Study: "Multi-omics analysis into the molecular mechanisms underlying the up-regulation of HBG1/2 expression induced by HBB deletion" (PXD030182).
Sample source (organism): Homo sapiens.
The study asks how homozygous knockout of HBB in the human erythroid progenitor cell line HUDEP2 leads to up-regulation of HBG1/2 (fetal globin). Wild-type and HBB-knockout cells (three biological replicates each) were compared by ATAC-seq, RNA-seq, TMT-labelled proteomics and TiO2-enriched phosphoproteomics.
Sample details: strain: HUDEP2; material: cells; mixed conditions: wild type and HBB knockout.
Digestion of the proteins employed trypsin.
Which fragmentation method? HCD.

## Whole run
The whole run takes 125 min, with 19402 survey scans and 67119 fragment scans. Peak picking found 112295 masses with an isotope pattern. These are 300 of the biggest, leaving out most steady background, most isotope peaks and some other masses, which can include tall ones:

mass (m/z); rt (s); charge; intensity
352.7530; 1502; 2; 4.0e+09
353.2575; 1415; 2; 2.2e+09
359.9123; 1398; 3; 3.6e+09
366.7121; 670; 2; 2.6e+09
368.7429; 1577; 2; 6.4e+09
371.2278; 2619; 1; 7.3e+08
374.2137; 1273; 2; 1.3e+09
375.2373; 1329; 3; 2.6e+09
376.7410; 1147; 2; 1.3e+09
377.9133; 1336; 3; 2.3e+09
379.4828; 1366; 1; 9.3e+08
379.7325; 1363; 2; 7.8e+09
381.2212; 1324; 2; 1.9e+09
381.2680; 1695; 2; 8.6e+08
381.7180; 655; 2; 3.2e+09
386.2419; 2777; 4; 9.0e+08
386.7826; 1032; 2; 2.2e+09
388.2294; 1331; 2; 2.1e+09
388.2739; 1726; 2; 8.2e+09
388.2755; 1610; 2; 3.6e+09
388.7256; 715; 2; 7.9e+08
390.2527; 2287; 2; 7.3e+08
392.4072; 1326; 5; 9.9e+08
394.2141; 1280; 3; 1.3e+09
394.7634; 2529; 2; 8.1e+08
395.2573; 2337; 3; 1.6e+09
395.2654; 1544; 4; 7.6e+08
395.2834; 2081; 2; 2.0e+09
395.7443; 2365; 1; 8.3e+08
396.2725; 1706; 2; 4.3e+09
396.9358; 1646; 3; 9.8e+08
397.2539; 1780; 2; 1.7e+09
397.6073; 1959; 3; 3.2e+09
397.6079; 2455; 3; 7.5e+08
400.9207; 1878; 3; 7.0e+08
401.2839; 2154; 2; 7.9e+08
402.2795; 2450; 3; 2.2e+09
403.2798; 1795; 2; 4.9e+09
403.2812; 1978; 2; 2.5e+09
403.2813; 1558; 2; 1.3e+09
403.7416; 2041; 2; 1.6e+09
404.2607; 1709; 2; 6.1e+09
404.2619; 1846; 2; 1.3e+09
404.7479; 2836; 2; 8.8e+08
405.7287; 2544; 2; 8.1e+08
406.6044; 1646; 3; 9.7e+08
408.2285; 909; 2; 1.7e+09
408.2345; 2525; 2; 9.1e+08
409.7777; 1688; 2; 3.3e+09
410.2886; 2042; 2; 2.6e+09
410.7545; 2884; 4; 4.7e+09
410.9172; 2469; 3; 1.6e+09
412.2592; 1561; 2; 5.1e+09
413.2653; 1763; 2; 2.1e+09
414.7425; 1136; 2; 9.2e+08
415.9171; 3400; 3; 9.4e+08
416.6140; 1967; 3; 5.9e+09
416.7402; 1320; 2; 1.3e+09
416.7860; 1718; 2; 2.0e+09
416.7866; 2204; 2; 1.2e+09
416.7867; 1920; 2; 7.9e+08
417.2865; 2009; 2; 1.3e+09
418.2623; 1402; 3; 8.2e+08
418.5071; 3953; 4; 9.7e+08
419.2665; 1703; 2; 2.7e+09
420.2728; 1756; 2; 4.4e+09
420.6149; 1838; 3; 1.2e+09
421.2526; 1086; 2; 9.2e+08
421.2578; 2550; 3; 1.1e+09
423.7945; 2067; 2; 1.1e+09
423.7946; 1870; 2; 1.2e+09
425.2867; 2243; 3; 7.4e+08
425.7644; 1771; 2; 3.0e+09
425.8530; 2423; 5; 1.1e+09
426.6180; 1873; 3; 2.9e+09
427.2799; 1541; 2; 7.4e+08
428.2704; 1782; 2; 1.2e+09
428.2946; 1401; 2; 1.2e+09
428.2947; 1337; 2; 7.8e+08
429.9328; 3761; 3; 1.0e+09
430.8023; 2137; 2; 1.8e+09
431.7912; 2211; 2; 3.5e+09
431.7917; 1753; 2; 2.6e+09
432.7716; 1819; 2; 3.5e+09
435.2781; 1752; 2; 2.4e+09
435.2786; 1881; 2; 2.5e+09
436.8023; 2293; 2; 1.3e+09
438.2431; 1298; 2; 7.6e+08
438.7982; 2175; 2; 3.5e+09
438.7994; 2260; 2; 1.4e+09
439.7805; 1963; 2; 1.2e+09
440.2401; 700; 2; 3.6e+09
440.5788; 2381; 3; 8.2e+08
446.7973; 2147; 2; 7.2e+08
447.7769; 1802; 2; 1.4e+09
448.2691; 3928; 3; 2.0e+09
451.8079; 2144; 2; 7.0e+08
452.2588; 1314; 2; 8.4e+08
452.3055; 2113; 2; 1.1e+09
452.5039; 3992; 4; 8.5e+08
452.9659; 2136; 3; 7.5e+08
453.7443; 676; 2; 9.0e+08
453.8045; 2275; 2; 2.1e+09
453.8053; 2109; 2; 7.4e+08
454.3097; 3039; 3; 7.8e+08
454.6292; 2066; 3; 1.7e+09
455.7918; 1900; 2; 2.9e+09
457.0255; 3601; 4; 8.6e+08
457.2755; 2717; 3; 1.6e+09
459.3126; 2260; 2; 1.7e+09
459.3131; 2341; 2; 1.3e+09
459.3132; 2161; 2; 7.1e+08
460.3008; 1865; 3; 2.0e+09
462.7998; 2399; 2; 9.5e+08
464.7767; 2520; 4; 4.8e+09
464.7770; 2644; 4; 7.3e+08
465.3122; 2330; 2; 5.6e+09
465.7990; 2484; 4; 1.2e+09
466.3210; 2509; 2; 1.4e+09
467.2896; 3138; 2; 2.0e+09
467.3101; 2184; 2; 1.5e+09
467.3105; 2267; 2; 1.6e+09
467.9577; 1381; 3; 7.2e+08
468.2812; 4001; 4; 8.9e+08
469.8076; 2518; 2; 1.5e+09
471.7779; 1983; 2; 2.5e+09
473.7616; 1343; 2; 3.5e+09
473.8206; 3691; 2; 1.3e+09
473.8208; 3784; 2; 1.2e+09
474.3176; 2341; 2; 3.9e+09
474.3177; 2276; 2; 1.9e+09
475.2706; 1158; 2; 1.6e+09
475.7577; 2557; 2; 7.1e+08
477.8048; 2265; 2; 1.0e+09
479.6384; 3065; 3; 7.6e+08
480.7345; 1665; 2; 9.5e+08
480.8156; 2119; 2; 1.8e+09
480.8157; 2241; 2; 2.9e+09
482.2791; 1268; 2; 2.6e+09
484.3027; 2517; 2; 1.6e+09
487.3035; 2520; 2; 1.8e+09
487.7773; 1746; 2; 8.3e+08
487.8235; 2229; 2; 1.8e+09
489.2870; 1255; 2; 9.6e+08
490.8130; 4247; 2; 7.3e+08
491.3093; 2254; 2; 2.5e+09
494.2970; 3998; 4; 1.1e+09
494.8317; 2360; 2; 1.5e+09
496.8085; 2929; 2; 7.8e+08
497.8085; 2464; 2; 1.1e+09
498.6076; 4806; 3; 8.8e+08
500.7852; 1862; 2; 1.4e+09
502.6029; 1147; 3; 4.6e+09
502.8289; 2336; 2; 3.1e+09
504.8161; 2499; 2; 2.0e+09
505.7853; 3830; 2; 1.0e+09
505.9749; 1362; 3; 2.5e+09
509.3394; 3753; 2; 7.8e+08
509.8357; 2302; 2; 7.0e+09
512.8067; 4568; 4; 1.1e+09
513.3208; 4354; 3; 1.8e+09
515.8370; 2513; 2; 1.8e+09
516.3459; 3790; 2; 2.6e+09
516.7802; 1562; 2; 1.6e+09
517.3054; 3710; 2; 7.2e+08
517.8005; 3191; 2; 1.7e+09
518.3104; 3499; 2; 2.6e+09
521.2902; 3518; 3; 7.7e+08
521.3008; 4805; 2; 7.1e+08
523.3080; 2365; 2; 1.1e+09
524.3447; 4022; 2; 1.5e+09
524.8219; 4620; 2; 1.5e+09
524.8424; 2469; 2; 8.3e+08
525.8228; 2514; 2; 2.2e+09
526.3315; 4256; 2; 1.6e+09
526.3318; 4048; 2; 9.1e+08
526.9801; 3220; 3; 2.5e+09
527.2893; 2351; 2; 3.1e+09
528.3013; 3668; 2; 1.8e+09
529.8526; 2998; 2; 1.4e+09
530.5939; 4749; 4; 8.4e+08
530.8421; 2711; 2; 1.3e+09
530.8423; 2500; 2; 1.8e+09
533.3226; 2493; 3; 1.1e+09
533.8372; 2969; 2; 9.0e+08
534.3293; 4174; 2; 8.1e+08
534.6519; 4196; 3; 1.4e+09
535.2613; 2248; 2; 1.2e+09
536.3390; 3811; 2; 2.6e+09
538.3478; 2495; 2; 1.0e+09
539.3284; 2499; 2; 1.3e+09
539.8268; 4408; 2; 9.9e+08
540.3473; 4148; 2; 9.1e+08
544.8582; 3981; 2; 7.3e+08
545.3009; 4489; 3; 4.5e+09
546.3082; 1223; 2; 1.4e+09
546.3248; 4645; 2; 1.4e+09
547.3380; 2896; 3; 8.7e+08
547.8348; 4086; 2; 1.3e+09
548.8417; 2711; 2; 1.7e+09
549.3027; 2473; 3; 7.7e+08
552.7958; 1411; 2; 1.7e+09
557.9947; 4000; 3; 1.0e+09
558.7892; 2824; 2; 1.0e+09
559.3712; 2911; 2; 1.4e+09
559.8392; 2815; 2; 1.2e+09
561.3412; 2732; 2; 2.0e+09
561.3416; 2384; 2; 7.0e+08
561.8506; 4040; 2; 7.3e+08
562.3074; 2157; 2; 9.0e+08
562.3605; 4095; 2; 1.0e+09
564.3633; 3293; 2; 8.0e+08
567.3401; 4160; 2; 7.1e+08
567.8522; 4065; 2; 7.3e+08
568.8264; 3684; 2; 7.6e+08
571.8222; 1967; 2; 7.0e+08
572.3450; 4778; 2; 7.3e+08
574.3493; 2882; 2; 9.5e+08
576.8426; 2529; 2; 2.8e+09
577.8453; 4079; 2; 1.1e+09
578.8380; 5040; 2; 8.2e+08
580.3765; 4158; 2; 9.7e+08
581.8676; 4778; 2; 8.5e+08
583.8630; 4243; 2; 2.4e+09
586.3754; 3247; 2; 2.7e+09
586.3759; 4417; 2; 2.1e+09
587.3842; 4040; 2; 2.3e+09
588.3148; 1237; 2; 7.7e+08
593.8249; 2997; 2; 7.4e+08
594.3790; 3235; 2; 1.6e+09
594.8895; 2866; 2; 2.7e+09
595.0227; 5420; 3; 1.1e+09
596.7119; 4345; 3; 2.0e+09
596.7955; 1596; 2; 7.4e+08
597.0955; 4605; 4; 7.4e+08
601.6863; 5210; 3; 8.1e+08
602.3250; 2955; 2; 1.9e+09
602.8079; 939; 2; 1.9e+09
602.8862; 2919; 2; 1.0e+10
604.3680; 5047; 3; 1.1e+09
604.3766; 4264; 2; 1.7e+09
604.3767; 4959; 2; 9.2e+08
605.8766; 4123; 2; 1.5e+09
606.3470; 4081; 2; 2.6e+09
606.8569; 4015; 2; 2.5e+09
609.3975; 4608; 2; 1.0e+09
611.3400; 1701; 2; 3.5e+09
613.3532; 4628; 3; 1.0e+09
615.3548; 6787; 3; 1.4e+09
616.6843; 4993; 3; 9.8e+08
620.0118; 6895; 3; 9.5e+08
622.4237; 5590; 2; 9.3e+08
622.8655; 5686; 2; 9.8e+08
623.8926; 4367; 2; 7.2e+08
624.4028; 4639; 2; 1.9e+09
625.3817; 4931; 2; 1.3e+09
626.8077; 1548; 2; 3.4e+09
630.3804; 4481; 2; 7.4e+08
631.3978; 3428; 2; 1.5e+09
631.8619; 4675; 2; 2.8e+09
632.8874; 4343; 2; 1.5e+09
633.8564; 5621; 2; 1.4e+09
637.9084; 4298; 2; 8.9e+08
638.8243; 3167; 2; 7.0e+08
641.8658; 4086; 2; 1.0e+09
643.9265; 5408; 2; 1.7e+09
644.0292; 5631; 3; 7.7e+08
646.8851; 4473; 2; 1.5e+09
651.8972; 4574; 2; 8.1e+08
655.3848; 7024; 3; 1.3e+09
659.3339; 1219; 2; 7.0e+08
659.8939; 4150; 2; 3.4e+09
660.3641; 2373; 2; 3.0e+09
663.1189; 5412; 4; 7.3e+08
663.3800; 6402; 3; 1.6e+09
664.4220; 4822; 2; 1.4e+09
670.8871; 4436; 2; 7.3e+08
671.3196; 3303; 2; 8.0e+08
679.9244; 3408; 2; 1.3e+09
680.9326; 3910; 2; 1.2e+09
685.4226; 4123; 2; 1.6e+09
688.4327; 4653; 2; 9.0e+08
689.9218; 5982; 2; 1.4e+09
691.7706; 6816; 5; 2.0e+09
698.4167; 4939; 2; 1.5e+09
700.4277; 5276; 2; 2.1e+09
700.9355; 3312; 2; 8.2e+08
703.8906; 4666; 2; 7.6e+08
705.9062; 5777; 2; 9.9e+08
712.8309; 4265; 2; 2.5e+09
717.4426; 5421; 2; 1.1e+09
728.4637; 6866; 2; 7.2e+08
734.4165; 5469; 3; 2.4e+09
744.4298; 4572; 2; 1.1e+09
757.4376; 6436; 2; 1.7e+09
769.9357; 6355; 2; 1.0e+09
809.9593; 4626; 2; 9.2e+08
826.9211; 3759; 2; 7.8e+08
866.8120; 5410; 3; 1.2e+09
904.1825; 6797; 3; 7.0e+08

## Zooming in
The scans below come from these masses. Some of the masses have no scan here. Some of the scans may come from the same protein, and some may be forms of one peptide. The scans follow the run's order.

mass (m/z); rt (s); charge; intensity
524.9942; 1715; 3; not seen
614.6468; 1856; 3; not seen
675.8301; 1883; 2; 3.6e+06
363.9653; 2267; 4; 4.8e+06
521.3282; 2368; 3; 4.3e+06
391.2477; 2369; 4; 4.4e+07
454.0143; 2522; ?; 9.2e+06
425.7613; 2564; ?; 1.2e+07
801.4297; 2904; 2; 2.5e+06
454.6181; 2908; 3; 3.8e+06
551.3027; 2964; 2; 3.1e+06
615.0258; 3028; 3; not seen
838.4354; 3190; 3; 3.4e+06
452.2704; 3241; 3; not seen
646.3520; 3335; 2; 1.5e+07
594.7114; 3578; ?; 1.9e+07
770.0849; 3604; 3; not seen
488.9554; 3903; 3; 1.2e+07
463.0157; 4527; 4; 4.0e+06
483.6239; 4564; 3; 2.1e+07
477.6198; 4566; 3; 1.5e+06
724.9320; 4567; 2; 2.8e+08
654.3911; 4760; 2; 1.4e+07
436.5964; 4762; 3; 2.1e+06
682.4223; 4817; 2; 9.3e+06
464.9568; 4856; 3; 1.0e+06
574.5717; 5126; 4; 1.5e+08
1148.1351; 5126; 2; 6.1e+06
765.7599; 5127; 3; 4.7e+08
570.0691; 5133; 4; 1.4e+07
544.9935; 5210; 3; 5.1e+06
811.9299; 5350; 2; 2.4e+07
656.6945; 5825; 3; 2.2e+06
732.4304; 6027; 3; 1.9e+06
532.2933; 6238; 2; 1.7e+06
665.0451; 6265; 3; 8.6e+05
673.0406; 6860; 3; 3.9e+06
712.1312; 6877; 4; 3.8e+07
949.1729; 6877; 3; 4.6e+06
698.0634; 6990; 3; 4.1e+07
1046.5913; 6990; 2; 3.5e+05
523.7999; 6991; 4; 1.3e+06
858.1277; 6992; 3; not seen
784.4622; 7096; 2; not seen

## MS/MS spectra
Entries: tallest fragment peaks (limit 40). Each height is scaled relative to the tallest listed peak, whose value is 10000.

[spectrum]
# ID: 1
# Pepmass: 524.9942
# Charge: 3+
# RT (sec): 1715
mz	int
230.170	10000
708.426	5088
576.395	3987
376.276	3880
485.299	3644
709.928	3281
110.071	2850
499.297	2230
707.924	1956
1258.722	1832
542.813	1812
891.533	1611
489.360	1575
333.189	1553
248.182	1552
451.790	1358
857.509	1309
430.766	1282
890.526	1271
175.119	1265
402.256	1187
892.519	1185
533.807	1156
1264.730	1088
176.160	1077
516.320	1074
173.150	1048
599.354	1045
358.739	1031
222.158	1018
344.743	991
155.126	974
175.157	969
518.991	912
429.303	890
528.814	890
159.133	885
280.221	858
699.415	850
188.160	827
Best match: (+229.16)-K(+229.16)ESGHSLK(+229.16) (prob. 0.99)
Source protein: Sorting and assembly machinery component 50 homolog (SAMM50, Q9Y512)
Peak annotations: 110.071 immonium H, 230.170 whole tag, 358.739 b2^2+, 376.276 y1, 402.256 b3^2+, 430.766 b4^2+, 489.360 y2, 499.297 b5^2+, 518.991 precursor-18^3+, 533.807 b6-18^2+, 542.813 b6^2+, 576.395 y3, 599.354 b7^2+, 857.509 y6

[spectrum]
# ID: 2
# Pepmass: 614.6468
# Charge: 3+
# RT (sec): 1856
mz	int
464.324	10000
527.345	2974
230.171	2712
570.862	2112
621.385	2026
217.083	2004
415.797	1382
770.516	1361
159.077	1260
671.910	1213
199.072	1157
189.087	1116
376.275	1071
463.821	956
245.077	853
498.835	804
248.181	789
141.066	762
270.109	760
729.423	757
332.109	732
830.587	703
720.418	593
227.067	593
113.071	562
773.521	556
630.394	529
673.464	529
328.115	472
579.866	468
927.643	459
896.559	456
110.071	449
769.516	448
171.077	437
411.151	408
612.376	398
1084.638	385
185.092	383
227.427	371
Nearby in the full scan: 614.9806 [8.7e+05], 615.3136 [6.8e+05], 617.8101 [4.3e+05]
Best match: unidentified

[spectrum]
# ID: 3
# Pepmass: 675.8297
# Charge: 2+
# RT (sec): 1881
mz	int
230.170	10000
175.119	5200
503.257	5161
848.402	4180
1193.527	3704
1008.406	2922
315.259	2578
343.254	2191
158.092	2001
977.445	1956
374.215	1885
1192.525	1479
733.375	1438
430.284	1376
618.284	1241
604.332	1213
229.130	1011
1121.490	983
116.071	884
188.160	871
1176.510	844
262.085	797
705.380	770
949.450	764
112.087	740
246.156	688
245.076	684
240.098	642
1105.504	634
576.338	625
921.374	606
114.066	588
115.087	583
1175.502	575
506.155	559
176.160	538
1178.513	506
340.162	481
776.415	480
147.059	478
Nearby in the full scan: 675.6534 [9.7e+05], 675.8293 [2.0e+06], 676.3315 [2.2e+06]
Best match: [+229.1629]-ISC[+71.0371]EDEQAR (prob. 0.90)
Source protein: Tyrosine-protein phosphatase non-receptor type 12 (PTPN12, Q05209)
Peak annotations: 112.087 immonium R-17, 158.092 y1-17, 175.119 y1, 229.130 y2-17, 230.170 whole tag, 245.076 internal ED, 246.156 y2, 262.085 internal SC[+71.0371], 315.259 a1, 343.254 b1, 374.215 y3, 430.284 b2, 503.257 y4, 506.155 internal SC[+71.0371]ED, 576.338 a3, 604.332 b3, 618.284 y5, 705.380 a4, 733.375 b4, 848.402 b5, 921.374 y7, 949.450 a6, 977.445 b6, 1008.406 y8, 1105.504 b7

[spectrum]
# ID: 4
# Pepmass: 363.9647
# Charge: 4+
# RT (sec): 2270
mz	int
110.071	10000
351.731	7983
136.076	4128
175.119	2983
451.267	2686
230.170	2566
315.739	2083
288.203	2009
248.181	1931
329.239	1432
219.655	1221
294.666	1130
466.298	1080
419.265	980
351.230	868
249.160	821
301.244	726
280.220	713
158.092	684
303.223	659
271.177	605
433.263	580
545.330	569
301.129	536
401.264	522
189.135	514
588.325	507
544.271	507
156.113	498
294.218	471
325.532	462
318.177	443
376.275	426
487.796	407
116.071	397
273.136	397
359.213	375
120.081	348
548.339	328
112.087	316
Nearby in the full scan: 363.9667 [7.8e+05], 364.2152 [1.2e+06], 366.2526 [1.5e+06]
Best match: (+229.16)-K(+229.16)DYHYLR (prob. 0.99)
Source protein: Zinc finger CCHC domain-containing protein 2 (ZCCHC2, Q9C0B9)
Peak annotations: 110.071 immonium H, 112.087 immonium R-17, 136.076 immonium Y, 158.092 y1-17, 175.119 y1, 230.170 whole tag, 271.177 y2-17, 273.136 internal YH-28, 288.203 y2, 294.218 b1^2+, 294.666 y4^2+, 301.129 internal YH, 351.731 b2^2+, 433.263 b3^2+, 451.267 y3, 588.325 y4

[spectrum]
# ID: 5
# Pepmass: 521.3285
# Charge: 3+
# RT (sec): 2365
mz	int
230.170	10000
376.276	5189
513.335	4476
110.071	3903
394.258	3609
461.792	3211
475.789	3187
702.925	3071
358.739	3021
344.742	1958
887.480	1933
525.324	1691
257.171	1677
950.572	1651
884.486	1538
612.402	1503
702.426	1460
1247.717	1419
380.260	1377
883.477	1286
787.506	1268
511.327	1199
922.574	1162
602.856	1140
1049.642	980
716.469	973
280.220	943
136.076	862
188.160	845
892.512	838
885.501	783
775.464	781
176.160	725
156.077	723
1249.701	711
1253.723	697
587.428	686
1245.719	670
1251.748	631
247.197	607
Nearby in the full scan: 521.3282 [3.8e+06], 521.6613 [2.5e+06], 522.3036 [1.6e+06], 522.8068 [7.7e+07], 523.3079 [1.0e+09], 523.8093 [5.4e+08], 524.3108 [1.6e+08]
Best match: (+229.16)-K(+229.16)EAYVHK(+229.16) (prob. 0.99)
Source protein: Protein mago nashi homolog 2 (MAGOHB, Q96A72) (or a close relative)
Peak annotations: 110.071 immonium H, 136.076 immonium Y, 230.170 whole tag, 257.171 y2^2+, 358.739 b2^2+, 376.276 y1, 394.258 b3^2+, 475.789 b4^2+, 513.335 y2, 525.324 b5^2+, 587.428 b1, 612.402 y3, 716.469 b2, 775.464 y4, 787.506 b3, 922.574 a4, 950.572 b4, 1049.642 b5

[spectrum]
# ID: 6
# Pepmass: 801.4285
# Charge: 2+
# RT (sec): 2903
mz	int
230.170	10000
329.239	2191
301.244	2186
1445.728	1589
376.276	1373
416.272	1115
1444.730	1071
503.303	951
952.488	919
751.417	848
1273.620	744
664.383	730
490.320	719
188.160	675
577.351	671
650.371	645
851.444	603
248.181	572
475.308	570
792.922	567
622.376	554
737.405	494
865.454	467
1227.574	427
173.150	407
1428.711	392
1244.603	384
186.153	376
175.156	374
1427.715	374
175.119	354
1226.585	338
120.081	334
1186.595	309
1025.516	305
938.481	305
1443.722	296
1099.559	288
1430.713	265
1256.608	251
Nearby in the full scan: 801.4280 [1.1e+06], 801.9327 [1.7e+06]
Best match: (+229.16)-VSSFSNSSSNK(+229.16) (prob. 0.99)
Source protein: Zinc finger protein 318 (ZNF318, Q5VUA4)
Peak annotations: 120.081 immonium F, 230.170 whole tag, 301.244 a1, 329.239 b1, 376.276 y1, 416.272 b2, 475.308 a3, 490.320 y2, 503.303 b3, 577.351 y3, 622.376 a4, 650.371 b4, 664.383 y4, 737.405 b5, 751.417 y5, 792.922 precursor-17^2+, 851.444 b6, 865.454 y6, 938.481 b7, 952.488 y7, 1025.516 b8, 1099.559 y8, 1186.595 y9, 1226.585 b10, 1256.608 y10-17, 1273.620 y10

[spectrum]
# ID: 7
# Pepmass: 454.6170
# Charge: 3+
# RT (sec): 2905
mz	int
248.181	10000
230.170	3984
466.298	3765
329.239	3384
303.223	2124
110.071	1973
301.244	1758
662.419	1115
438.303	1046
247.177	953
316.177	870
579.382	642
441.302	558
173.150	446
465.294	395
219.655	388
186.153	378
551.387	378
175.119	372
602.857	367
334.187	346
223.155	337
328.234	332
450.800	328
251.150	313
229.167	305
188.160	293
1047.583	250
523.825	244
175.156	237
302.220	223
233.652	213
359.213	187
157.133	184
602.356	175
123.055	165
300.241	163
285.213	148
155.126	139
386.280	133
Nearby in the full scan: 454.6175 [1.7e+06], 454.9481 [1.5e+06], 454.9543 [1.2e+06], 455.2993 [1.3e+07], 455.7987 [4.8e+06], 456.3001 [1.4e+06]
Best match: [+229.1629]-K[+229.1629]LAEC[+71.0371]IR (prob. 0.90)
Source protein: Sorting and assembly machinery component 50 homolog (SAMM50, Q9Y512)
Peak annotations: 175.119 y1, 230.170 whole tag, 386.280 b3^2+, 450.800 b4^2+

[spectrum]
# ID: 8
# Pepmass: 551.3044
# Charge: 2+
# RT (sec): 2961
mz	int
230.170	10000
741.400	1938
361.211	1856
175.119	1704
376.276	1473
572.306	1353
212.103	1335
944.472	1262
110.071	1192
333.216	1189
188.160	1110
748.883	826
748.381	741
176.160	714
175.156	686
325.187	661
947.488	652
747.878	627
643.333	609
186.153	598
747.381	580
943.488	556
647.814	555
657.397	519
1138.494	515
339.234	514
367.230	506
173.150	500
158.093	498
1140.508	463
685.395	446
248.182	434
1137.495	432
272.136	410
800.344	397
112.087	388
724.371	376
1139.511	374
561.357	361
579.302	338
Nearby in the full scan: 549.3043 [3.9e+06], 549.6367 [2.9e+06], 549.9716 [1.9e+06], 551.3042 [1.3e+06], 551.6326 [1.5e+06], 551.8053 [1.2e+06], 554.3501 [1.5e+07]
Best match: (+229.16)-MPNLQNR (prob. 0.98)
Source protein: NGFI-A-binding protein 1 (NAB1, Q13506)
Peak annotations: 112.087 immonium R-17, 158.093 y1-17, 175.119 y1, 230.170 whole tag, 272.136 y2-17, 325.187 internal PNL, 333.216 a1, 361.211 b1, 572.306 b3, 657.397 a4, 685.395 b4, 724.371 y6-17, 741.400 y6

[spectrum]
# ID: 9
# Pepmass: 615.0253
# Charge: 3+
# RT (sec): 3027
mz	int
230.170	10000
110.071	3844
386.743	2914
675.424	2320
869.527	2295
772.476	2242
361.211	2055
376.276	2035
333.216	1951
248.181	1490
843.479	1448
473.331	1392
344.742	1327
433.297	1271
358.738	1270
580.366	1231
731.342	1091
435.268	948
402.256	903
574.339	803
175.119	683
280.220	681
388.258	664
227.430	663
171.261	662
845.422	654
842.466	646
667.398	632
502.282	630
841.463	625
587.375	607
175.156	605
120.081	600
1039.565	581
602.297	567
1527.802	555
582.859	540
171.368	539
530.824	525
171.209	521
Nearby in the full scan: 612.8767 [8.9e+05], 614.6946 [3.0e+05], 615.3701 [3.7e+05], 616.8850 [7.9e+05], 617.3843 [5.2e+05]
Best match: (+229.16)-K(+229.16)ESPTSSSFGK(+229.16) isolated at M+1 (prob. 0.99)
Source protein: Zinc finger protein 318 (ZNF318, Q5VUA4)
Peak annotations: 120.081 immonium F, 230.170 whole tag, 358.738 b2^2+, 376.276 y1, 402.256 b3^2+, 433.297 y2, 580.366 y3, 667.398 y4, 841.463 y6, 842.466 y6 iso1, 1039.565 y8

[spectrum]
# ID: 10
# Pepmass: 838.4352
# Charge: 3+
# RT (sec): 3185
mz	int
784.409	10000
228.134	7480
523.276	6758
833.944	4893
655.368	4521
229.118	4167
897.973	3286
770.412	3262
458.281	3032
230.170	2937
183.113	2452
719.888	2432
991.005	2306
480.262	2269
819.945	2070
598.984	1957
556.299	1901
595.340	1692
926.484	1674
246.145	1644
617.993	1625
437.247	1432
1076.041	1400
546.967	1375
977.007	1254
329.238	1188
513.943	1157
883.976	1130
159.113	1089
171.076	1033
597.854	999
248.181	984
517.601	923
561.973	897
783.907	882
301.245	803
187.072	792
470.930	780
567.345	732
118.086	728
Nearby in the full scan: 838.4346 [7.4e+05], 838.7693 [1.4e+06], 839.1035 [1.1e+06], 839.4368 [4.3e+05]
Best match: (+229.16)-VEHQNK(+229.16)DEEVQGETSVQV (prob. 0.99)
Source protein: Sodium/hydrogen exchanger 9B2 (SLC9B2, Q86UD5)
Peak annotations: 118.086 y1, 187.072 internal GE, 228.134 y2-18, 229.118 y2-17, 230.170 whole tag, 246.145 y2, 301.245 a1, 329.238 b1, 458.281 b2, 567.345 a3, 595.340 b3, 597.854 b6^2+, 655.368 b7^2+, 719.888 b8^2+, 784.409 b9^2+, 833.944 b10^2+, 897.973 b11^2+, 926.484 b12^2+, 991.005 b13^2+, 1076.041 b15-18^2+

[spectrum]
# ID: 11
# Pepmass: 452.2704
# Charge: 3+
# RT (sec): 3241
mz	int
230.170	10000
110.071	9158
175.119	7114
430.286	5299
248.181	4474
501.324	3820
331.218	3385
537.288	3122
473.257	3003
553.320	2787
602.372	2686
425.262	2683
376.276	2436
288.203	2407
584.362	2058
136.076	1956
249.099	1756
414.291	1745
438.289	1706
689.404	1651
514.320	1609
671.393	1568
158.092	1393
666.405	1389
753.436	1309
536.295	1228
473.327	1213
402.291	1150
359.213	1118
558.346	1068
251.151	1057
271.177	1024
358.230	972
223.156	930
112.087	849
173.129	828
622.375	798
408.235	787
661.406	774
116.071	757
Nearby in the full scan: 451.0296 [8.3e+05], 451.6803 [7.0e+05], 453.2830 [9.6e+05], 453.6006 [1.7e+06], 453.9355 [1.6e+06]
Best match: (+229.16)-TVATSLQHLR (prob. 0.99)
Source protein: 1-acyl-sn-glycerol-3-phosphate acyltransferase delta (AGPAT4, Q9NRZ5)
Peak annotations: 110.071 immonium H, 112.087 immonium R-17, 158.092 y1-17, 175.119 y1, 223.156 internal HL-28, 230.170 whole tag, 251.151 internal HL, 271.177 y2-17, 288.203 y2, 331.218 b1, 402.291 a2, 408.235 y3-17, 425.262 y3, 430.286 b2, 473.327 a3, 501.324 b3, 536.295 y4-17, 553.320 y4, 584.362 b4-18, 602.372 b4, 661.406 a5, 666.405 y5, 671.393 b5-18, 689.404 b5, 753.436 y6

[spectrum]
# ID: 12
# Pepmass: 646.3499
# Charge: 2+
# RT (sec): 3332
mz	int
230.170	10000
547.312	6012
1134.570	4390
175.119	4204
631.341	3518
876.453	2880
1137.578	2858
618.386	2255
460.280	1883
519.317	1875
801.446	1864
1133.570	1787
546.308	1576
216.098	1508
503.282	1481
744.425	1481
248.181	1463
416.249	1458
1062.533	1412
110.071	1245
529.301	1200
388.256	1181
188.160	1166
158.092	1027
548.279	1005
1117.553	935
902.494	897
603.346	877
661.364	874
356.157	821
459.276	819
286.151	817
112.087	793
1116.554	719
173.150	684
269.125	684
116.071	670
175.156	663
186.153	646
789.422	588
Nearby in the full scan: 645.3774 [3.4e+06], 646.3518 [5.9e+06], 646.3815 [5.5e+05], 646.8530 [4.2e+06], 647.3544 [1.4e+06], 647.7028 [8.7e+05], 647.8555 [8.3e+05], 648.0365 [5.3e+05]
Best match: (+229.16)-WSQLGTSQR (prob. 0.99)
Source protein: Sentrin-specific protease 3 (SENP3, Q9H4L4)
Peak annotations: 112.087 immonium R-17, 158.092 y1-17, 175.119 y1, 230.170 whole tag, 286.151 y2-17, 388.256 a1, 416.249 b1, 503.282 b2, 548.279 y5, 603.346 a3, 631.341 b3, 661.364 y6, 744.425 b4, 789.422 y7, 801.446 b5, 876.453 y8, 902.494 b6

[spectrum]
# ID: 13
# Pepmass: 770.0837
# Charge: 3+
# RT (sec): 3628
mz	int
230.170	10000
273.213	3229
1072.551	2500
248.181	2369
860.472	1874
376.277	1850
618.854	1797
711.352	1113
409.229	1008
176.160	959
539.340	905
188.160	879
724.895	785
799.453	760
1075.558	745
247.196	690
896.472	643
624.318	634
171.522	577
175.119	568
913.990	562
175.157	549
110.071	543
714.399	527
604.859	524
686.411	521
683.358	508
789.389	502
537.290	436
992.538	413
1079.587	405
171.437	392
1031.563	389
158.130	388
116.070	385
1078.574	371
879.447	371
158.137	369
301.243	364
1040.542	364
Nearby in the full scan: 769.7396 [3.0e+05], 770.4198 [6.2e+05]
Best match: unassigned

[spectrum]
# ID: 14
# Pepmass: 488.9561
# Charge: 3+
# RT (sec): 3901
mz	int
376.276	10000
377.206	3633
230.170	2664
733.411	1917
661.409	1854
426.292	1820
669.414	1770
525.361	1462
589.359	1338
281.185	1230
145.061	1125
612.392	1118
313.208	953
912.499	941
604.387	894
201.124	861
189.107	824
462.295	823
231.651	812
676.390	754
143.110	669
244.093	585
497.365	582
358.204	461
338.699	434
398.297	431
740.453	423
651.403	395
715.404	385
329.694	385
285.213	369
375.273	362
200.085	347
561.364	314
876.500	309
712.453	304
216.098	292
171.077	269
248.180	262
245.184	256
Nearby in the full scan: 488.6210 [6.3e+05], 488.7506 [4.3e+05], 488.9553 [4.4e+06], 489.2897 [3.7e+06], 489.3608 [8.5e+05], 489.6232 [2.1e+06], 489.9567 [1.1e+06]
Best match: (+229.16)-M(+15.99)LVSGAGDIK(+229.16) (prob. 0.99)
Source protein: T-complex protein 1 subunit zeta (CCT6A, P40227) (or a close relative)
Peak annotations: 145.061 internal SG, 216.098 internal SGA, 230.170 whole tag, 244.093 internal AGD, 245.184 y2^2+, 376.276 y1, 377.206 b1, 426.292 b2-64, 462.295 a2, 525.361 b3-64, 561.364 a3, 589.359 b3, 604.387 y3, 612.392 b4-64, 661.409 y4, 669.414 b5-64, 676.390 b4, 715.404 b5-18, 733.411 b5, 740.453 b6-64, 876.500 y7, 912.499 b8-64

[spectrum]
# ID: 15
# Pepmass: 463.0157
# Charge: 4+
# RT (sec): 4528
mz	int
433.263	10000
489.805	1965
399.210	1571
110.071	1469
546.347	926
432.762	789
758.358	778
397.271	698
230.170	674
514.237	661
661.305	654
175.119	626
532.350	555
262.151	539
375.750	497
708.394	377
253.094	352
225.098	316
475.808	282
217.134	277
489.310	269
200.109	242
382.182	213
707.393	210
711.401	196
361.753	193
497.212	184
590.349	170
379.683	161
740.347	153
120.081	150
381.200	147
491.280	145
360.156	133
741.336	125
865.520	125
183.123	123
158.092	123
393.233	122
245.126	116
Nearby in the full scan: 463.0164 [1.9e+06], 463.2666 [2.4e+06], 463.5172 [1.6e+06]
Best match: (+229.16)-YK(+229.16)DILPFDHSR (prob. 0.99)
Source protein: Tyrosine-protein phosphatase non-receptor type 12 (PTPN12, Q05209)
Peak annotations: 110.071 immonium H, 120.081 immonium F, 158.092 y1-17, 175.119 y1, 200.109 y3^2+, 225.098 internal HS, 230.170 whole tag, 245.126 y2-17, 253.094 internal DH, 262.151 y2, 360.156 internal PFD, 375.750 b2^2+, 379.683 y6^2+, 381.200 y3-18, 382.182 y3-17, 393.233 b1, 399.210 y3, 433.263 b3^2+, 489.805 b4^2+, 497.212 y4-17, 514.237 y4, 546.347 b5^2+, 661.305 y5, 740.347 y6-18, 741.336 y6-17, 758.358 y6, 865.520 b3

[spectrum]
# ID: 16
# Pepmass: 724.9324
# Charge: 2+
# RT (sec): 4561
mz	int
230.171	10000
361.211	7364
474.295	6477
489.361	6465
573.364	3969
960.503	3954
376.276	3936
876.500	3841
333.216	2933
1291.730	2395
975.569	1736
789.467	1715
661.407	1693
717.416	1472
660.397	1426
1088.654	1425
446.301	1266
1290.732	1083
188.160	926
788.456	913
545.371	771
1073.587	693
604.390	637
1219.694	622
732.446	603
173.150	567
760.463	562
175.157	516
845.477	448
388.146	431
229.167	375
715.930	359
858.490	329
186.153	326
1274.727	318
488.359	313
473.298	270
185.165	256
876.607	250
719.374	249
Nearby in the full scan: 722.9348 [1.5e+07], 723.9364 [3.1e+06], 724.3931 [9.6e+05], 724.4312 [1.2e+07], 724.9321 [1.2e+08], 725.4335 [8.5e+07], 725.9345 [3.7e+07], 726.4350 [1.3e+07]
Relative to scan 14, this peptide measures about 16.00 Da lighter. Recurring here: that scan's y1, y3, y4 and y7. Shifted by that mass: scan 14's b1 to 361.211, b3 to 573.364, b4 to 660.397, b5 to 717.416.
Best match: (+229.16)-MLVSGAGDIK(+229.16) (prob. 0.99)
Source protein: T-complex protein 1 subunit zeta (CCT6A, P40227) (or a close relative)
Peak annotations: 230.171 whole tag, 333.216 a1, 361.211 b1, 376.276 y1, 446.301 a2, 474.295 b2, 489.361 y2, 545.371 a3, 573.364 b3, 604.390 y3, 660.397 b4, 661.407 y4, 715.930 precursor-18^2+, 717.416 b5, 732.446 y5, 760.463 a6, 788.456 b6, 789.467 y6, 845.477 b7, 858.490 y7-18, 876.500 y7, 960.503 b8, 975.569 y8, 1073.587 b9, 1088.654 y9

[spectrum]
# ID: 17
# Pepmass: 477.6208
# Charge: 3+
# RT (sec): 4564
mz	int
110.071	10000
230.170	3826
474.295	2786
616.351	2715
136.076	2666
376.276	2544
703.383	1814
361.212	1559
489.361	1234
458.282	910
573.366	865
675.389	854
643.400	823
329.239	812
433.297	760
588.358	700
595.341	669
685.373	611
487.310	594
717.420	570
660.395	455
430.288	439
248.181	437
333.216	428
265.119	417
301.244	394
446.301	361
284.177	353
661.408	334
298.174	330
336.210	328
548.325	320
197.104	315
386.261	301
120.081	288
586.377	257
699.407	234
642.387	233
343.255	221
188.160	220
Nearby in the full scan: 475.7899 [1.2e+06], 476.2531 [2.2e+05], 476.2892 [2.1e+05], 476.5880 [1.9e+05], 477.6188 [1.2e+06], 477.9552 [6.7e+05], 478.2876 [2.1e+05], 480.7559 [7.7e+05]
Best match: none found

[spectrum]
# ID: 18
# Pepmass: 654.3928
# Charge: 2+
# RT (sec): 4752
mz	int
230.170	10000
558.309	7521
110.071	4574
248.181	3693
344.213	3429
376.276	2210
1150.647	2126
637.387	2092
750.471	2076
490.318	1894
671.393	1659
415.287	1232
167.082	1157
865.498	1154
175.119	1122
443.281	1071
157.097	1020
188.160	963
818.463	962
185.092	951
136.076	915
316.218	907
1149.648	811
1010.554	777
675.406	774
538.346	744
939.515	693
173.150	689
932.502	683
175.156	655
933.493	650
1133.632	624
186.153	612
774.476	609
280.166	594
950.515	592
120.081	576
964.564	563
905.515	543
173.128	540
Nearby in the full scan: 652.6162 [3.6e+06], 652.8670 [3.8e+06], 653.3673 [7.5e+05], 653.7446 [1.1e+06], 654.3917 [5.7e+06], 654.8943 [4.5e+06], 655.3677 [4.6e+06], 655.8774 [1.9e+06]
Best match: (+229.16)-NVDIFNK(+229.16) (prob. 0.99)
Source protein: Sentrin-specific protease 3 (SENP3, Q9H4L4)
Peak annotations: 120.081 immonium F, 230.170 whole tag, 316.218 a1, 344.213 b1, 376.276 y1, 415.287 a2, 443.281 b2, 490.318 y2, 558.309 b3, 637.387 y3, 671.393 b4, 750.471 y4, 818.463 b5, 865.498 y5, 932.502 b6, 964.564 y6

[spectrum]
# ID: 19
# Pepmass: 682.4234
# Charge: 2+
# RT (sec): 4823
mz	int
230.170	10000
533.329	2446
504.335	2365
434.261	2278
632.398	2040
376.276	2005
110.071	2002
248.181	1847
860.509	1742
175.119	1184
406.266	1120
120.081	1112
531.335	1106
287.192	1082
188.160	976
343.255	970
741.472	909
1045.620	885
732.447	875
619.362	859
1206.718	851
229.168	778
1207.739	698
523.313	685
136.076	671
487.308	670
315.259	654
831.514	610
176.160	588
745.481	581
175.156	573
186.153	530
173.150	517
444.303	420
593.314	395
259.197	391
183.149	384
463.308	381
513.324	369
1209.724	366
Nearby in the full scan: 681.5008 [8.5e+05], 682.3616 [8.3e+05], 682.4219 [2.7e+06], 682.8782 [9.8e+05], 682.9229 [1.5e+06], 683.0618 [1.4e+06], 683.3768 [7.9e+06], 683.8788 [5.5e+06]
Best match: (+229.16)-GFVVIN(+0.98)QK(+229.16) (prob. 0.99)
Source protein: T-complex protein 1 subunit zeta (CCT6A, P40227) (or a close relative)
Peak annotations: 120.081 immonium F, 230.170 whole tag, 259.197 a1, 287.192 b1, 376.276 y1, 406.266 a2, 434.261 b2, 487.308 y2-17, 504.335 y2, 533.329 b3, 619.362 y3, 632.398 b4, 732.447 y4, 745.481 b5, 831.514 y5, 860.509 b6

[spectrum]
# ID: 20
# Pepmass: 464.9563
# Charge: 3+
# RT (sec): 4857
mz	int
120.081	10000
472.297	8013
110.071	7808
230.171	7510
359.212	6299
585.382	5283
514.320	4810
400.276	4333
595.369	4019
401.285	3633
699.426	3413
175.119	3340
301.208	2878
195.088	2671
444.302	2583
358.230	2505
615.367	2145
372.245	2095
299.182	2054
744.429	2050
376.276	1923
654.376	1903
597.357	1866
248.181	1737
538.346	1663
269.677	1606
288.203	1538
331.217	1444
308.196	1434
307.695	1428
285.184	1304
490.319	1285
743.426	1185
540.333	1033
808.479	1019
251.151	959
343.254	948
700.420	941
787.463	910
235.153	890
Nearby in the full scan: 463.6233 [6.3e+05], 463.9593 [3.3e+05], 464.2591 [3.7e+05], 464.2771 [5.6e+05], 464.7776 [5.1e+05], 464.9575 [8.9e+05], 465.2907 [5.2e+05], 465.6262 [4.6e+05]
Best match: (+229.16)-EILNRLLHR (prob. 0.45)
Source protein: G-protein coupled receptor 26 (GPR26, Q8NDV2), if the peptide is right
Peak annotations: 110.071 immonium H, 175.119 y1, 230.171 whole tag, 269.677 y4^2+, 331.217 a1, 359.212 b1, 444.302 a2, 472.297 b2, 538.346 y4, 585.382 b3, 699.426 b4

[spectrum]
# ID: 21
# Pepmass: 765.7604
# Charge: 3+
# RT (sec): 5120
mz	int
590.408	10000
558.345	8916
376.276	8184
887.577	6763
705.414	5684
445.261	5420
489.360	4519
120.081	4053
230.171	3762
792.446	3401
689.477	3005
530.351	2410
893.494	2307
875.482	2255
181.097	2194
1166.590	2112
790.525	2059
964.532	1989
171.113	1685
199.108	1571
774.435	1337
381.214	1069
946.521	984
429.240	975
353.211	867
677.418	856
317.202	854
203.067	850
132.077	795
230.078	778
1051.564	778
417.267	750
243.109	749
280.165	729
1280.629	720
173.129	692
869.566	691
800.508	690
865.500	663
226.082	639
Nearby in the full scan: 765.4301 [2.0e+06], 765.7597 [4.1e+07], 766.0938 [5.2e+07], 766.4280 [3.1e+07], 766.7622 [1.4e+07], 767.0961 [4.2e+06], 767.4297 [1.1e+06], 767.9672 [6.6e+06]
Best match: (+229.16)-SQIFSTASDNQPTVTIK(+229.16) (prob. 0.99)
Source protein: Endoplasmic reticulum chaperone BiP (HSPA5, P11021)
Peak annotations: 120.081 immonium F, 171.113 internal PT-28, 181.097 internal PT-18, 199.108 internal PT, 203.067 internal SD, 230.078 internal DN, 230.171 whole tag, 243.109 internal NQ, 317.202 b1, 376.276 y1, 417.267 a2, 445.261 b2, 489.360 y2, 530.351 a3, 558.345 b3, 590.408 y3, 677.418 a4, 689.477 y4, 705.414 b4, 774.435 b5-18, 790.525 y5, 792.446 b5, 865.500 a6, 869.566 y6-18, 875.482 b6-18, 887.577 y6, 893.494 b6, 946.521 b7-18, 964.532 b7, 1051.564 b8, 1166.590 b9, 1280.629 b10

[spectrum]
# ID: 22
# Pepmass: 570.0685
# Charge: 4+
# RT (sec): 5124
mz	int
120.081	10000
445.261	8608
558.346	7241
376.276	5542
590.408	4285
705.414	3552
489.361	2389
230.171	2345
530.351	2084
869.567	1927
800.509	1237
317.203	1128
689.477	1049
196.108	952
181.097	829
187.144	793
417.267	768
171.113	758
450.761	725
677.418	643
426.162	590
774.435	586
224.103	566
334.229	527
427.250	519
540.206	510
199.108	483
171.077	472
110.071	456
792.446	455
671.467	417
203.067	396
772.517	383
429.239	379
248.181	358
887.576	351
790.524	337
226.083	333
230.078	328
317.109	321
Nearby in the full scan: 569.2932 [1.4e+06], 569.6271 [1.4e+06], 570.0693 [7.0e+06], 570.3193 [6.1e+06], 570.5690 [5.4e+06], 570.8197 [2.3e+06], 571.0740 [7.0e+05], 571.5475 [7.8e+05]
Best match: (+229.16)-SQIFST(-18.01)ASDNQPTVTIK(+229.16) (prob. 0.35); else (+229.16)-SQIFSTAS(-18.01)DNQPTVTIK(+229.16) (prob. 0.25); else (+229.16)-SQIFSTASD(-18.01)NQPTVTIK(+229.16) (prob. 0.20); else (+229.16)-SQIFSTASDNQPT(-18.01)VTIK(+229.16) (prob. 0.05)
Source protein: Endoplasmic reticulum chaperone BiP (HSPA5, P11021)
Peak annotations for the leading candidate: 120.081 immonium F, 171.077 internal ST(-18.01), 171.113 internal PT-28, 181.097 internal PT-18, 199.108 internal PT, 203.067 internal SD, 230.078 internal DN, 230.171 whole tag, 317.109 internal SDN, 317.203 b1, 376.276 y1, 417.267 a2, 427.250 b2-18, 445.261 b2, 489.361 y2, 530.351 a3, 558.346 b3, 590.408 y3, 671.467 y4-18, 677.418 a4, 689.477 y4, 705.414 b4, 772.517 y5-18, 774.435 b5-18, 790.524 y5, 792.446 b5, 869.567 y6-18, 887.576 y6

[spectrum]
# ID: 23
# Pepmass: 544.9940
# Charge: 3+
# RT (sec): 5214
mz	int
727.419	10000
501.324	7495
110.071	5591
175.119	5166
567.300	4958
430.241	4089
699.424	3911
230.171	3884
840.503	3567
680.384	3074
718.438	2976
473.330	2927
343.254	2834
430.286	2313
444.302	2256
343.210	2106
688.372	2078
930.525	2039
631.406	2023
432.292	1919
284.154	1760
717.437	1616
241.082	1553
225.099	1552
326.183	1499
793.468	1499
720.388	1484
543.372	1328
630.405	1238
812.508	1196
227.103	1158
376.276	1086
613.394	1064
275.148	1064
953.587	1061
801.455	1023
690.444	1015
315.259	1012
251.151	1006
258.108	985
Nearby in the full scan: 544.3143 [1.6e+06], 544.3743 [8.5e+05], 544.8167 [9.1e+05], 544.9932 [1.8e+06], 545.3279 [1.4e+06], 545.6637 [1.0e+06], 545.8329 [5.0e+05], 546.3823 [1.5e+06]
Best match: (+229.16)-ISAPELLLHSPAR (prob. 0.99)
Source protein: Zinc finger protein 318 (ZNF318, Q5VUA4)
Peak annotations: 110.071 immonium H, 175.119 y1, 225.099 internal HS, 227.103 internal PE, 230.171 whole tag, 251.151 internal LH, 275.148 y5-18^2+, 284.154 y5^2+, 315.259 a1, 326.183 y3-17, 343.210 y3, 343.254 b1, 430.241 y4, 430.286 b2, 473.330 a3, 501.324 b3, 567.300 y5, 680.384 y6, 699.424 a5, 727.419 b5, 793.468 y7, 812.508 a6, 840.503 b6, 953.587 b7

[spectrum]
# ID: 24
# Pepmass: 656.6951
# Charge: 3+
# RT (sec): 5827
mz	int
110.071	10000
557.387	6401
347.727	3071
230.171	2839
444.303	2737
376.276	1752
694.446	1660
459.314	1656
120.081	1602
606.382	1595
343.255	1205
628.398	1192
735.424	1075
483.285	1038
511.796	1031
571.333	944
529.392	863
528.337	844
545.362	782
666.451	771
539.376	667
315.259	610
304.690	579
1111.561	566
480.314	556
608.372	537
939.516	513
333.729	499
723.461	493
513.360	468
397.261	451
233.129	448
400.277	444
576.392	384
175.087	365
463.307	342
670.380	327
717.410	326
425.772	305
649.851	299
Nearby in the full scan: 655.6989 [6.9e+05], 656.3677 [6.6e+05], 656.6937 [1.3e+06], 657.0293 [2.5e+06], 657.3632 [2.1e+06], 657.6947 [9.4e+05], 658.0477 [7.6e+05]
Best match: (+229.16)-LTLHVGDGFEFM(+15.99)K(+229.16) (prob. 0.99)
Source protein: Spermidine synthase (SRM, P19623)
Peak annotations: 110.071 immonium H, 120.081 immonium F, 230.171 whole tag, 315.259 a1, 343.255 b1, 347.727 b4^2+, 376.276 y1, 397.261 b5^2+, 425.772 b6^2+, 444.303 b2, 459.314 y2-64, 483.285 b7^2+, 511.796 b8^2+, 529.392 a3, 539.376 b3-18, 557.387 b3, 606.382 y3-64, 649.851 b10^2+, 666.451 a4, 670.380 y3, 694.446 b4, 735.424 y4-64, 939.516 y6-64, 1111.561 y8-64

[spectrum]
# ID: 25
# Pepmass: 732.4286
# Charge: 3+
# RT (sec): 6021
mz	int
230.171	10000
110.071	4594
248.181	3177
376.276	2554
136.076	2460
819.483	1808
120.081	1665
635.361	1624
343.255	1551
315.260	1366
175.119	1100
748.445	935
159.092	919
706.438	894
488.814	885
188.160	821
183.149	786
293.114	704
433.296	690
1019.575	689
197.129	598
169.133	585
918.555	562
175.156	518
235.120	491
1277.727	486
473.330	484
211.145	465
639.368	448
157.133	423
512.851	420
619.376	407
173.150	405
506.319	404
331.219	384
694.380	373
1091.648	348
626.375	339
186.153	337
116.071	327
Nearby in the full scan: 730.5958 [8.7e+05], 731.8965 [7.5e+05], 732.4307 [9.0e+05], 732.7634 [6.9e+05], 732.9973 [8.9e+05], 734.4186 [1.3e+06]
Best match: (+229.16)-IYELAVWDENK(+229.16)K(+229.16) (prob. 0.99)
Source protein: Zinc finger protein 318 (ZNF318, Q5VUA4)
Peak annotations: 136.076 immonium Y, 159.092 immonium W, 230.171 whole tag, 315.260 a1, 343.255 b1, 376.276 y1, 488.814 y4^2+, 506.319 b2, 635.361 b3, 639.368 y6^2+, 748.445 b4, 819.483 b5, 918.555 b6, 1091.648 y5, 1277.727 y6

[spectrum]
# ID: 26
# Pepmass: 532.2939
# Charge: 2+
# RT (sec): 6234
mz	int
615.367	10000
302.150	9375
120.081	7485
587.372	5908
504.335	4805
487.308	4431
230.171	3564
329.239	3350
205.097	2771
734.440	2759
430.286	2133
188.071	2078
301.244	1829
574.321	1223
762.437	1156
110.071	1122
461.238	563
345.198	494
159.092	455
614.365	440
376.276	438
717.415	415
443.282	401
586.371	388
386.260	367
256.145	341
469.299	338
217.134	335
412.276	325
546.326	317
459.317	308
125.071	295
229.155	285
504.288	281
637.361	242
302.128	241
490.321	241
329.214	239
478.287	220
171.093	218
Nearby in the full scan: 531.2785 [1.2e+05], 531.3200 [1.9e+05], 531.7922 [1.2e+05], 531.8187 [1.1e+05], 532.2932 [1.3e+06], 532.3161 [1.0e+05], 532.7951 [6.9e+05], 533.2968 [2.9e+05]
Best match: (+229.16)-VTGQFPW (prob. 0.99)
Source protein: Sorting and assembly machinery component 50 homolog (SAMM50, Q9Y512)
Peak annotations: 120.081 immonium F, 159.092 immonium W, 205.097 y1, 230.171 whole tag, 301.244 a1, 302.150 y2, 329.239 b1, 412.276 b2-18, 430.286 b2, 459.317 a3, 469.299 b3-18, 487.308 b3, 587.372 a4, 615.367 b4, 734.440 a5, 762.437 b5

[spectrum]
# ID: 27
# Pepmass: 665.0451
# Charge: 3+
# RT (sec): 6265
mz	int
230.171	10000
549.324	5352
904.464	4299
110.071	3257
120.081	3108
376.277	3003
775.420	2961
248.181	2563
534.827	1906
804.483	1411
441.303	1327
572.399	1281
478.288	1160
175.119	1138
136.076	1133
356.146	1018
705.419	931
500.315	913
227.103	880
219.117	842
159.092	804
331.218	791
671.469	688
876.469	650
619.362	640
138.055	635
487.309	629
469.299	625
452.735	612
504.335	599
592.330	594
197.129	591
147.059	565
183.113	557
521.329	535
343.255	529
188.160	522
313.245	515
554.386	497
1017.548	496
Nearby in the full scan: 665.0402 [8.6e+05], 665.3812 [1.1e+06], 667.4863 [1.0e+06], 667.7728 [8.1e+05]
Best match: (+229.16)-TFAPEEISAM(+15.99)VLT(-18.01)K(+229.16) (prob. 0.90)
Source protein: Endoplasmic reticulum chaperone BiP (HSPA5, P11021)
Peak annotations: 120.081 immonium F, 197.129 internal LT(-18.01), 227.103 internal PE, 230.171 whole tag, 331.218 b1, 356.146 internal PEE, 376.277 y1, 441.303 y2-18, 478.288 b2, 521.329 a3, 549.324 b3, 554.386 y3-18, 572.399 y3, 671.469 y4, 775.420 b5, 876.469 a6, 904.464 b6, 1017.548 b7

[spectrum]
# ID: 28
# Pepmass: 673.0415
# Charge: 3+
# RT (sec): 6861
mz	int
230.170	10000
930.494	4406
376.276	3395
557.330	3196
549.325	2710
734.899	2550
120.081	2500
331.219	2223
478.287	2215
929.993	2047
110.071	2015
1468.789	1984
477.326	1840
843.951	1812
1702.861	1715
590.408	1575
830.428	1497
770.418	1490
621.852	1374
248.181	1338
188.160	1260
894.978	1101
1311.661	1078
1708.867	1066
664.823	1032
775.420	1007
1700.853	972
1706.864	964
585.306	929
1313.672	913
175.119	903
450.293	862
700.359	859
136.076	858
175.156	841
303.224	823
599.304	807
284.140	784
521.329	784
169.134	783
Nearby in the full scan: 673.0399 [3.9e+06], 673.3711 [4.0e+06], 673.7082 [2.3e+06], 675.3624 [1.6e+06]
Compared with scan 27, this peptide measures about 23.99 Da heavier. The peaks in common include scan 27's b1, b2, b3, b5 and y1.
Best match: (+229.16)-TFAPEEISAMVLTK(+229.16) plus a sodium ion in place of a proton (+21.982 Da), site not determined (prob. 0.90)
Source protein: Endoplasmic reticulum chaperone BiP (HSPA5, P11021)
Peak annotations: 120.081 immonium F, 230.170 whole tag, 303.224 a1, 331.219 b1, 376.276 y1, 450.293 a2, 477.326 y2, 478.287 b2, 521.329 a3, 549.325 b3, 590.408 y3, 621.852 y9^2+, 734.899 y11^2+, 770.418 y12^2+, 775.420 b5, 843.951 y13^2+, 1468.789 y11

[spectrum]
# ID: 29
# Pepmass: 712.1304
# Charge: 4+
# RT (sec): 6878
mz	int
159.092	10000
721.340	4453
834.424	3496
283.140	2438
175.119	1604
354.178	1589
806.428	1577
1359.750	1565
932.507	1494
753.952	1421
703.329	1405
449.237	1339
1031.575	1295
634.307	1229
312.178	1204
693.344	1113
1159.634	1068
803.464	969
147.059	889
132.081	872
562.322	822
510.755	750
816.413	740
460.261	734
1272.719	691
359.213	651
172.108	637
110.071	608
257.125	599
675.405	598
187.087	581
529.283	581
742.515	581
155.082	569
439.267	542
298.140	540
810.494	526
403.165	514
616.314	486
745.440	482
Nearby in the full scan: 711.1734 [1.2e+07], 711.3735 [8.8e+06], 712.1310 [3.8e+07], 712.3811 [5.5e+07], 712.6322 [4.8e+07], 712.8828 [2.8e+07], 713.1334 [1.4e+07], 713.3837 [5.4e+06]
Best match: [+229.1629]-ETC[+71.0371]SLWPGQALSLQVEQLLHHR (prob. 0.90)
Source protein: Spermidine synthase (SRM, P19623)
Peak annotations: 110.071 immonium H, 155.082 internal PG, 159.092 immonium W, 175.119 y1, 257.125 internal GQA, 283.140 internal PGQ, 312.178 y2, 354.178 internal PGQA, 359.213 b1, 449.237 y3, 460.261 b2, 562.322 y4, 634.307 b3, 675.405 y5, 693.344 a4, 703.329 b4-18, 721.340 b4, 803.464 y6, 806.428 a5, 816.413 b5-18, 834.424 b5, 932.507 y7, 1031.575 y8, 1159.634 y9, 1272.719 y10, 1359.750 y11

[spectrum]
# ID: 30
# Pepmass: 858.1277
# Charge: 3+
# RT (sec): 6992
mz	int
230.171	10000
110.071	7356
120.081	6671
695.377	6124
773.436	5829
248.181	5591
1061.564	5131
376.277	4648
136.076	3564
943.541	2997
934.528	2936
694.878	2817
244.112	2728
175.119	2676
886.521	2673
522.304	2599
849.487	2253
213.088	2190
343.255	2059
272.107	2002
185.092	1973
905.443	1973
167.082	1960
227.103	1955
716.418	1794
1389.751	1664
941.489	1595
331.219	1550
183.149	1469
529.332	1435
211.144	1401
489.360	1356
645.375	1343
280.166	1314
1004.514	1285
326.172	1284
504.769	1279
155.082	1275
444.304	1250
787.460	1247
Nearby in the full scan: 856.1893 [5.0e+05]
Best match: [+229.1629]-TINSAGLGPSPC[+71.0371]LPDLVDFVTR (prob. 0.90)
Source protein: Zinc finger protein 318 (ZNF318, Q5VUA4)
Peak annotations: 120.081 immonium F, 175.119 y1, 230.171 whole tag, 326.172 internal LPD, 331.219 b1, 444.304 b2, 522.304 y4, 645.375 b4, 716.418 b5, 773.436 b6, 849.487 y7, 886.521 b7, 943.541 b8, 1061.564 y9

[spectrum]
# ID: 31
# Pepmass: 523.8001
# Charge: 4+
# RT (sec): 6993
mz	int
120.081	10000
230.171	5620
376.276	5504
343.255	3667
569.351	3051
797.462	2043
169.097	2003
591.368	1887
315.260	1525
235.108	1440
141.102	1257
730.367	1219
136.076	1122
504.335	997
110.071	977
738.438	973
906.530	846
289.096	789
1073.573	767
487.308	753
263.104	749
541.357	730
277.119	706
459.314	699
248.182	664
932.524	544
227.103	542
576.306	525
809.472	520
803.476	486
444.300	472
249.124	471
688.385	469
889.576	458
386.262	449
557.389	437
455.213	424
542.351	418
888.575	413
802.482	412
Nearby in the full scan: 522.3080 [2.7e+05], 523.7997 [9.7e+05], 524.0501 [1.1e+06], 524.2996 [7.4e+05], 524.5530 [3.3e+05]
Best match: (+229.16)-IPELDFEIPAFSQK(+229.16) (prob. 0.99)
Source protein: Zinc finger protein ZPR1 (ZPR1, O75312)
Peak annotations: 120.081 immonium F, 141.102 internal PA-28, 169.097 internal PA, 227.103 internal PE, 230.171 whole tag, 235.108 internal FS, 249.124 internal FE-28, 263.104 internal DF, 277.119 internal FE, 315.260 a1, 343.255 b1, 376.276 y1, 455.213 internal PELD, 487.308 y2-17, 504.335 y2, 541.357 a3, 569.351 b3, 591.368 y3, 738.438 y4, 797.462 b5, 809.472 y5, 906.530 y6, 1073.573 b7

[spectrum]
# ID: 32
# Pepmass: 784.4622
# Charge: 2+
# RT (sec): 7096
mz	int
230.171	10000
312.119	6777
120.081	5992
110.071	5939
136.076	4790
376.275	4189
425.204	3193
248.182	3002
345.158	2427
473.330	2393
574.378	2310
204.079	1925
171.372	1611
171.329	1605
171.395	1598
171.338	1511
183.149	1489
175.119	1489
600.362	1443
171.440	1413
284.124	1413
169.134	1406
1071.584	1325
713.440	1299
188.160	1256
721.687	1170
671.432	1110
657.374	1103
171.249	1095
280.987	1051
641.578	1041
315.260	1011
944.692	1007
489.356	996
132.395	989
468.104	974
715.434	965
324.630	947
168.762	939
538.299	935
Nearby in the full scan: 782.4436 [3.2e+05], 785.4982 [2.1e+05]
Best match: no confident match

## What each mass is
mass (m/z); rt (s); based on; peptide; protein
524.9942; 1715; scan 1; (+229.16)-K(+229.16)ESGHSLK(+229.16); SAMM50
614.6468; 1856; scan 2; not assigned; -
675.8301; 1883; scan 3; [+229.1629]-ISC[+71.0371]EDEQAR; PTPN12
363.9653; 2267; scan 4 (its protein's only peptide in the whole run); (+229.16)-K(+229.16)DYHYLR; ZCCHC2 (rests on one peptide)
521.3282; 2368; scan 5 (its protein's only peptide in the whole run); (+229.16)-K(+229.16)EAYVHK(+229.16); MAGOHB (or a close relative) (rests on one peptide)
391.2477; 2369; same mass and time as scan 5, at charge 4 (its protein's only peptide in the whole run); (+229.16)-K(+229.16)EAYVHK(+229.16); MAGOHB (or a close relative) (rests on one peptide)
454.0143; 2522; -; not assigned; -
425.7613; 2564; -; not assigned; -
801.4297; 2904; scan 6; (+229.16)-VSSFSNSSSNK(+229.16); ZNF318
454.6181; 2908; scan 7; [+229.1629]-K[+229.1629]LAEC[+71.0371]IR; SAMM50
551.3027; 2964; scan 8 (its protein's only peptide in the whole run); (+229.16)-MPNLQNR; NAB1 (rests on one peptide)
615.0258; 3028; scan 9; (+229.16)-K(+229.16)ESPTSSSFGK(+229.16) isolated at M+1; ZNF318
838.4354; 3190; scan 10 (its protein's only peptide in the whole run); (+229.16)-VEHQNK(+229.16)DEEVQGETSVQV; SLC9B2 (rests on one peptide)
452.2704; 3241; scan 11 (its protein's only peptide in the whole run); (+229.16)-TVATSLQHLR; AGPAT4 (rests on one peptide)
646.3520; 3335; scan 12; (+229.16)-WSQLGTSQR; SENP3
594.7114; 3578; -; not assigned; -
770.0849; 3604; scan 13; not assigned; -
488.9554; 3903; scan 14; (+229.16)-M(+15.99)LVSGAGDIK(+229.16); CCT6A (or a close relative)
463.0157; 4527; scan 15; (+229.16)-YK(+229.16)DILPFDHSR; PTPN12
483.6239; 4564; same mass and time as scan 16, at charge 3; (+229.16)-MLVSGAGDIK(+229.16); CCT6A (or a close relative)
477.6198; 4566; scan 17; not assigned; -
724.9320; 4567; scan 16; (+229.16)-MLVSGAGDIK(+229.16); CCT6A (or a close relative)
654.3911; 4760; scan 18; (+229.16)-NVDIFNK(+229.16); SENP3
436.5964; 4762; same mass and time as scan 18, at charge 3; (+229.16)-NVDIFNK(+229.16); SENP3
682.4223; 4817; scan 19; (+229.16)-GFVVIN(+0.98)QK(+229.16); CCT6A (or a close relative)
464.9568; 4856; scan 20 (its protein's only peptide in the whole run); (+229.16)-EILNRLLHR (only a guess); GPR26, if the peptide is right (rests on one peptide)
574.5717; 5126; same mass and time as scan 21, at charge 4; (+229.16)-SQIFSTASDNQPTVTIK(+229.16); HSPA5
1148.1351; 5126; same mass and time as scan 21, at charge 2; (+229.16)-SQIFSTASDNQPTVTIK(+229.16); HSPA5
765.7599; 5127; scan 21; (+229.16)-SQIFSTASDNQPTVTIK(+229.16); HSPA5
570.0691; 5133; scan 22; (+229.16)-SQIFST(-18.01)ASDNQPTVTIK(+229.16) (site uncertain); HSPA5
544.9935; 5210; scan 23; (+229.16)-ISAPELLLHSPAR; ZNF318
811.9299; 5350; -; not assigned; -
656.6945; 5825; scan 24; (+229.16)-LTLHVGDGFEFM(+15.99)K(+229.16); SRM
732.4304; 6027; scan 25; (+229.16)-IYELAVWDENK(+229.16)K(+229.16); ZNF318
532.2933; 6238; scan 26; (+229.16)-VTGQFPW; SAMM50
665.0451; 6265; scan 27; (+229.16)-TFAPEEISAM(+15.99)VLT(-18.01)K(+229.16); HSPA5
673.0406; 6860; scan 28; (+229.16)-TFAPEEISAMVLTK(+229.16) with a sodium ion in place of a proton (+21.982 Da); the site is not settled; HSPA5
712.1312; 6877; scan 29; [+229.1629]-ETC[+71.0371]SLWPGQALSLQVEQLLHHR; SRM
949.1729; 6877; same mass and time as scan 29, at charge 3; [+229.1629]-ETC[+71.0371]SLWPGQALSLQVEQLLHHR; SRM
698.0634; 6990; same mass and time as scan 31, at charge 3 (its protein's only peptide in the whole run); (+229.16)-IPELDFEIPAFSQK(+229.16); ZPR1 (rests on one peptide)
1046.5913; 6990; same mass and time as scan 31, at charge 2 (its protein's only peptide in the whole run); (+229.16)-IPELDFEIPAFSQK(+229.16); ZPR1 (rests on one peptide)
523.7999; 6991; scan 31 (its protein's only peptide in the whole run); (+229.16)-IPELDFEIPAFSQK(+229.16); ZPR1 (rests on one peptide)
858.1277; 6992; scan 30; [+229.1629]-TINSAGLGPSPC[+71.0371]LPDLVDFVTR; ZNF318
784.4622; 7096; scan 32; not assigned; -

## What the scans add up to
- Scans 1, 7 and 26: 3 peptides of Sorting and assembly machinery component 50 homolog (SAMM50, Q9Y512). These scans cover residues 195-201, 248-255 and 417-423 of its 469 residues.
- Scans 3 and 15: 2 peptides of Tyrosine-protein phosphatase non-receptor type 12 (PTPN12, Q05209). These scans cover residues 64-74 and 162-170 of its 780 residues.
- Scans 6, 9, 23, 25 and 30: 5 peptides of Zinc finger protein 318 (ZNF318, Q5VUA4). These scans cover residues 1014-1024, 1265-1275, 1887-1899, 1953-1964 and 2157-2178 of its 2279 residues.
- Scans 12 and 18: 2 peptides of Sentrin-specific protease 3 (SENP3, Q9H4L4). These scans cover residues 102-110 and 447-453 of its 574 residues.
- Scans 14, 16 and 19: 2 peptides of T-complex protein 1 subunit zeta (CCT6A, P40227). These scans cover residues 46-55 and 288-295 of its 531 residues. Each could also come from a close relative.
- Scans 21, 22, 27 and 28: 2 peptides of Endoplasmic reticulum chaperone BiP (HSPA5, P11021). These scans cover residues 139-152 and 448-464 of its 654 residues.
- Scans 24 and 29: 2 peptides of Spermidine synthase (SRM, P19623). These scans cover residues 23-44 and 149-161 of its 302 residues.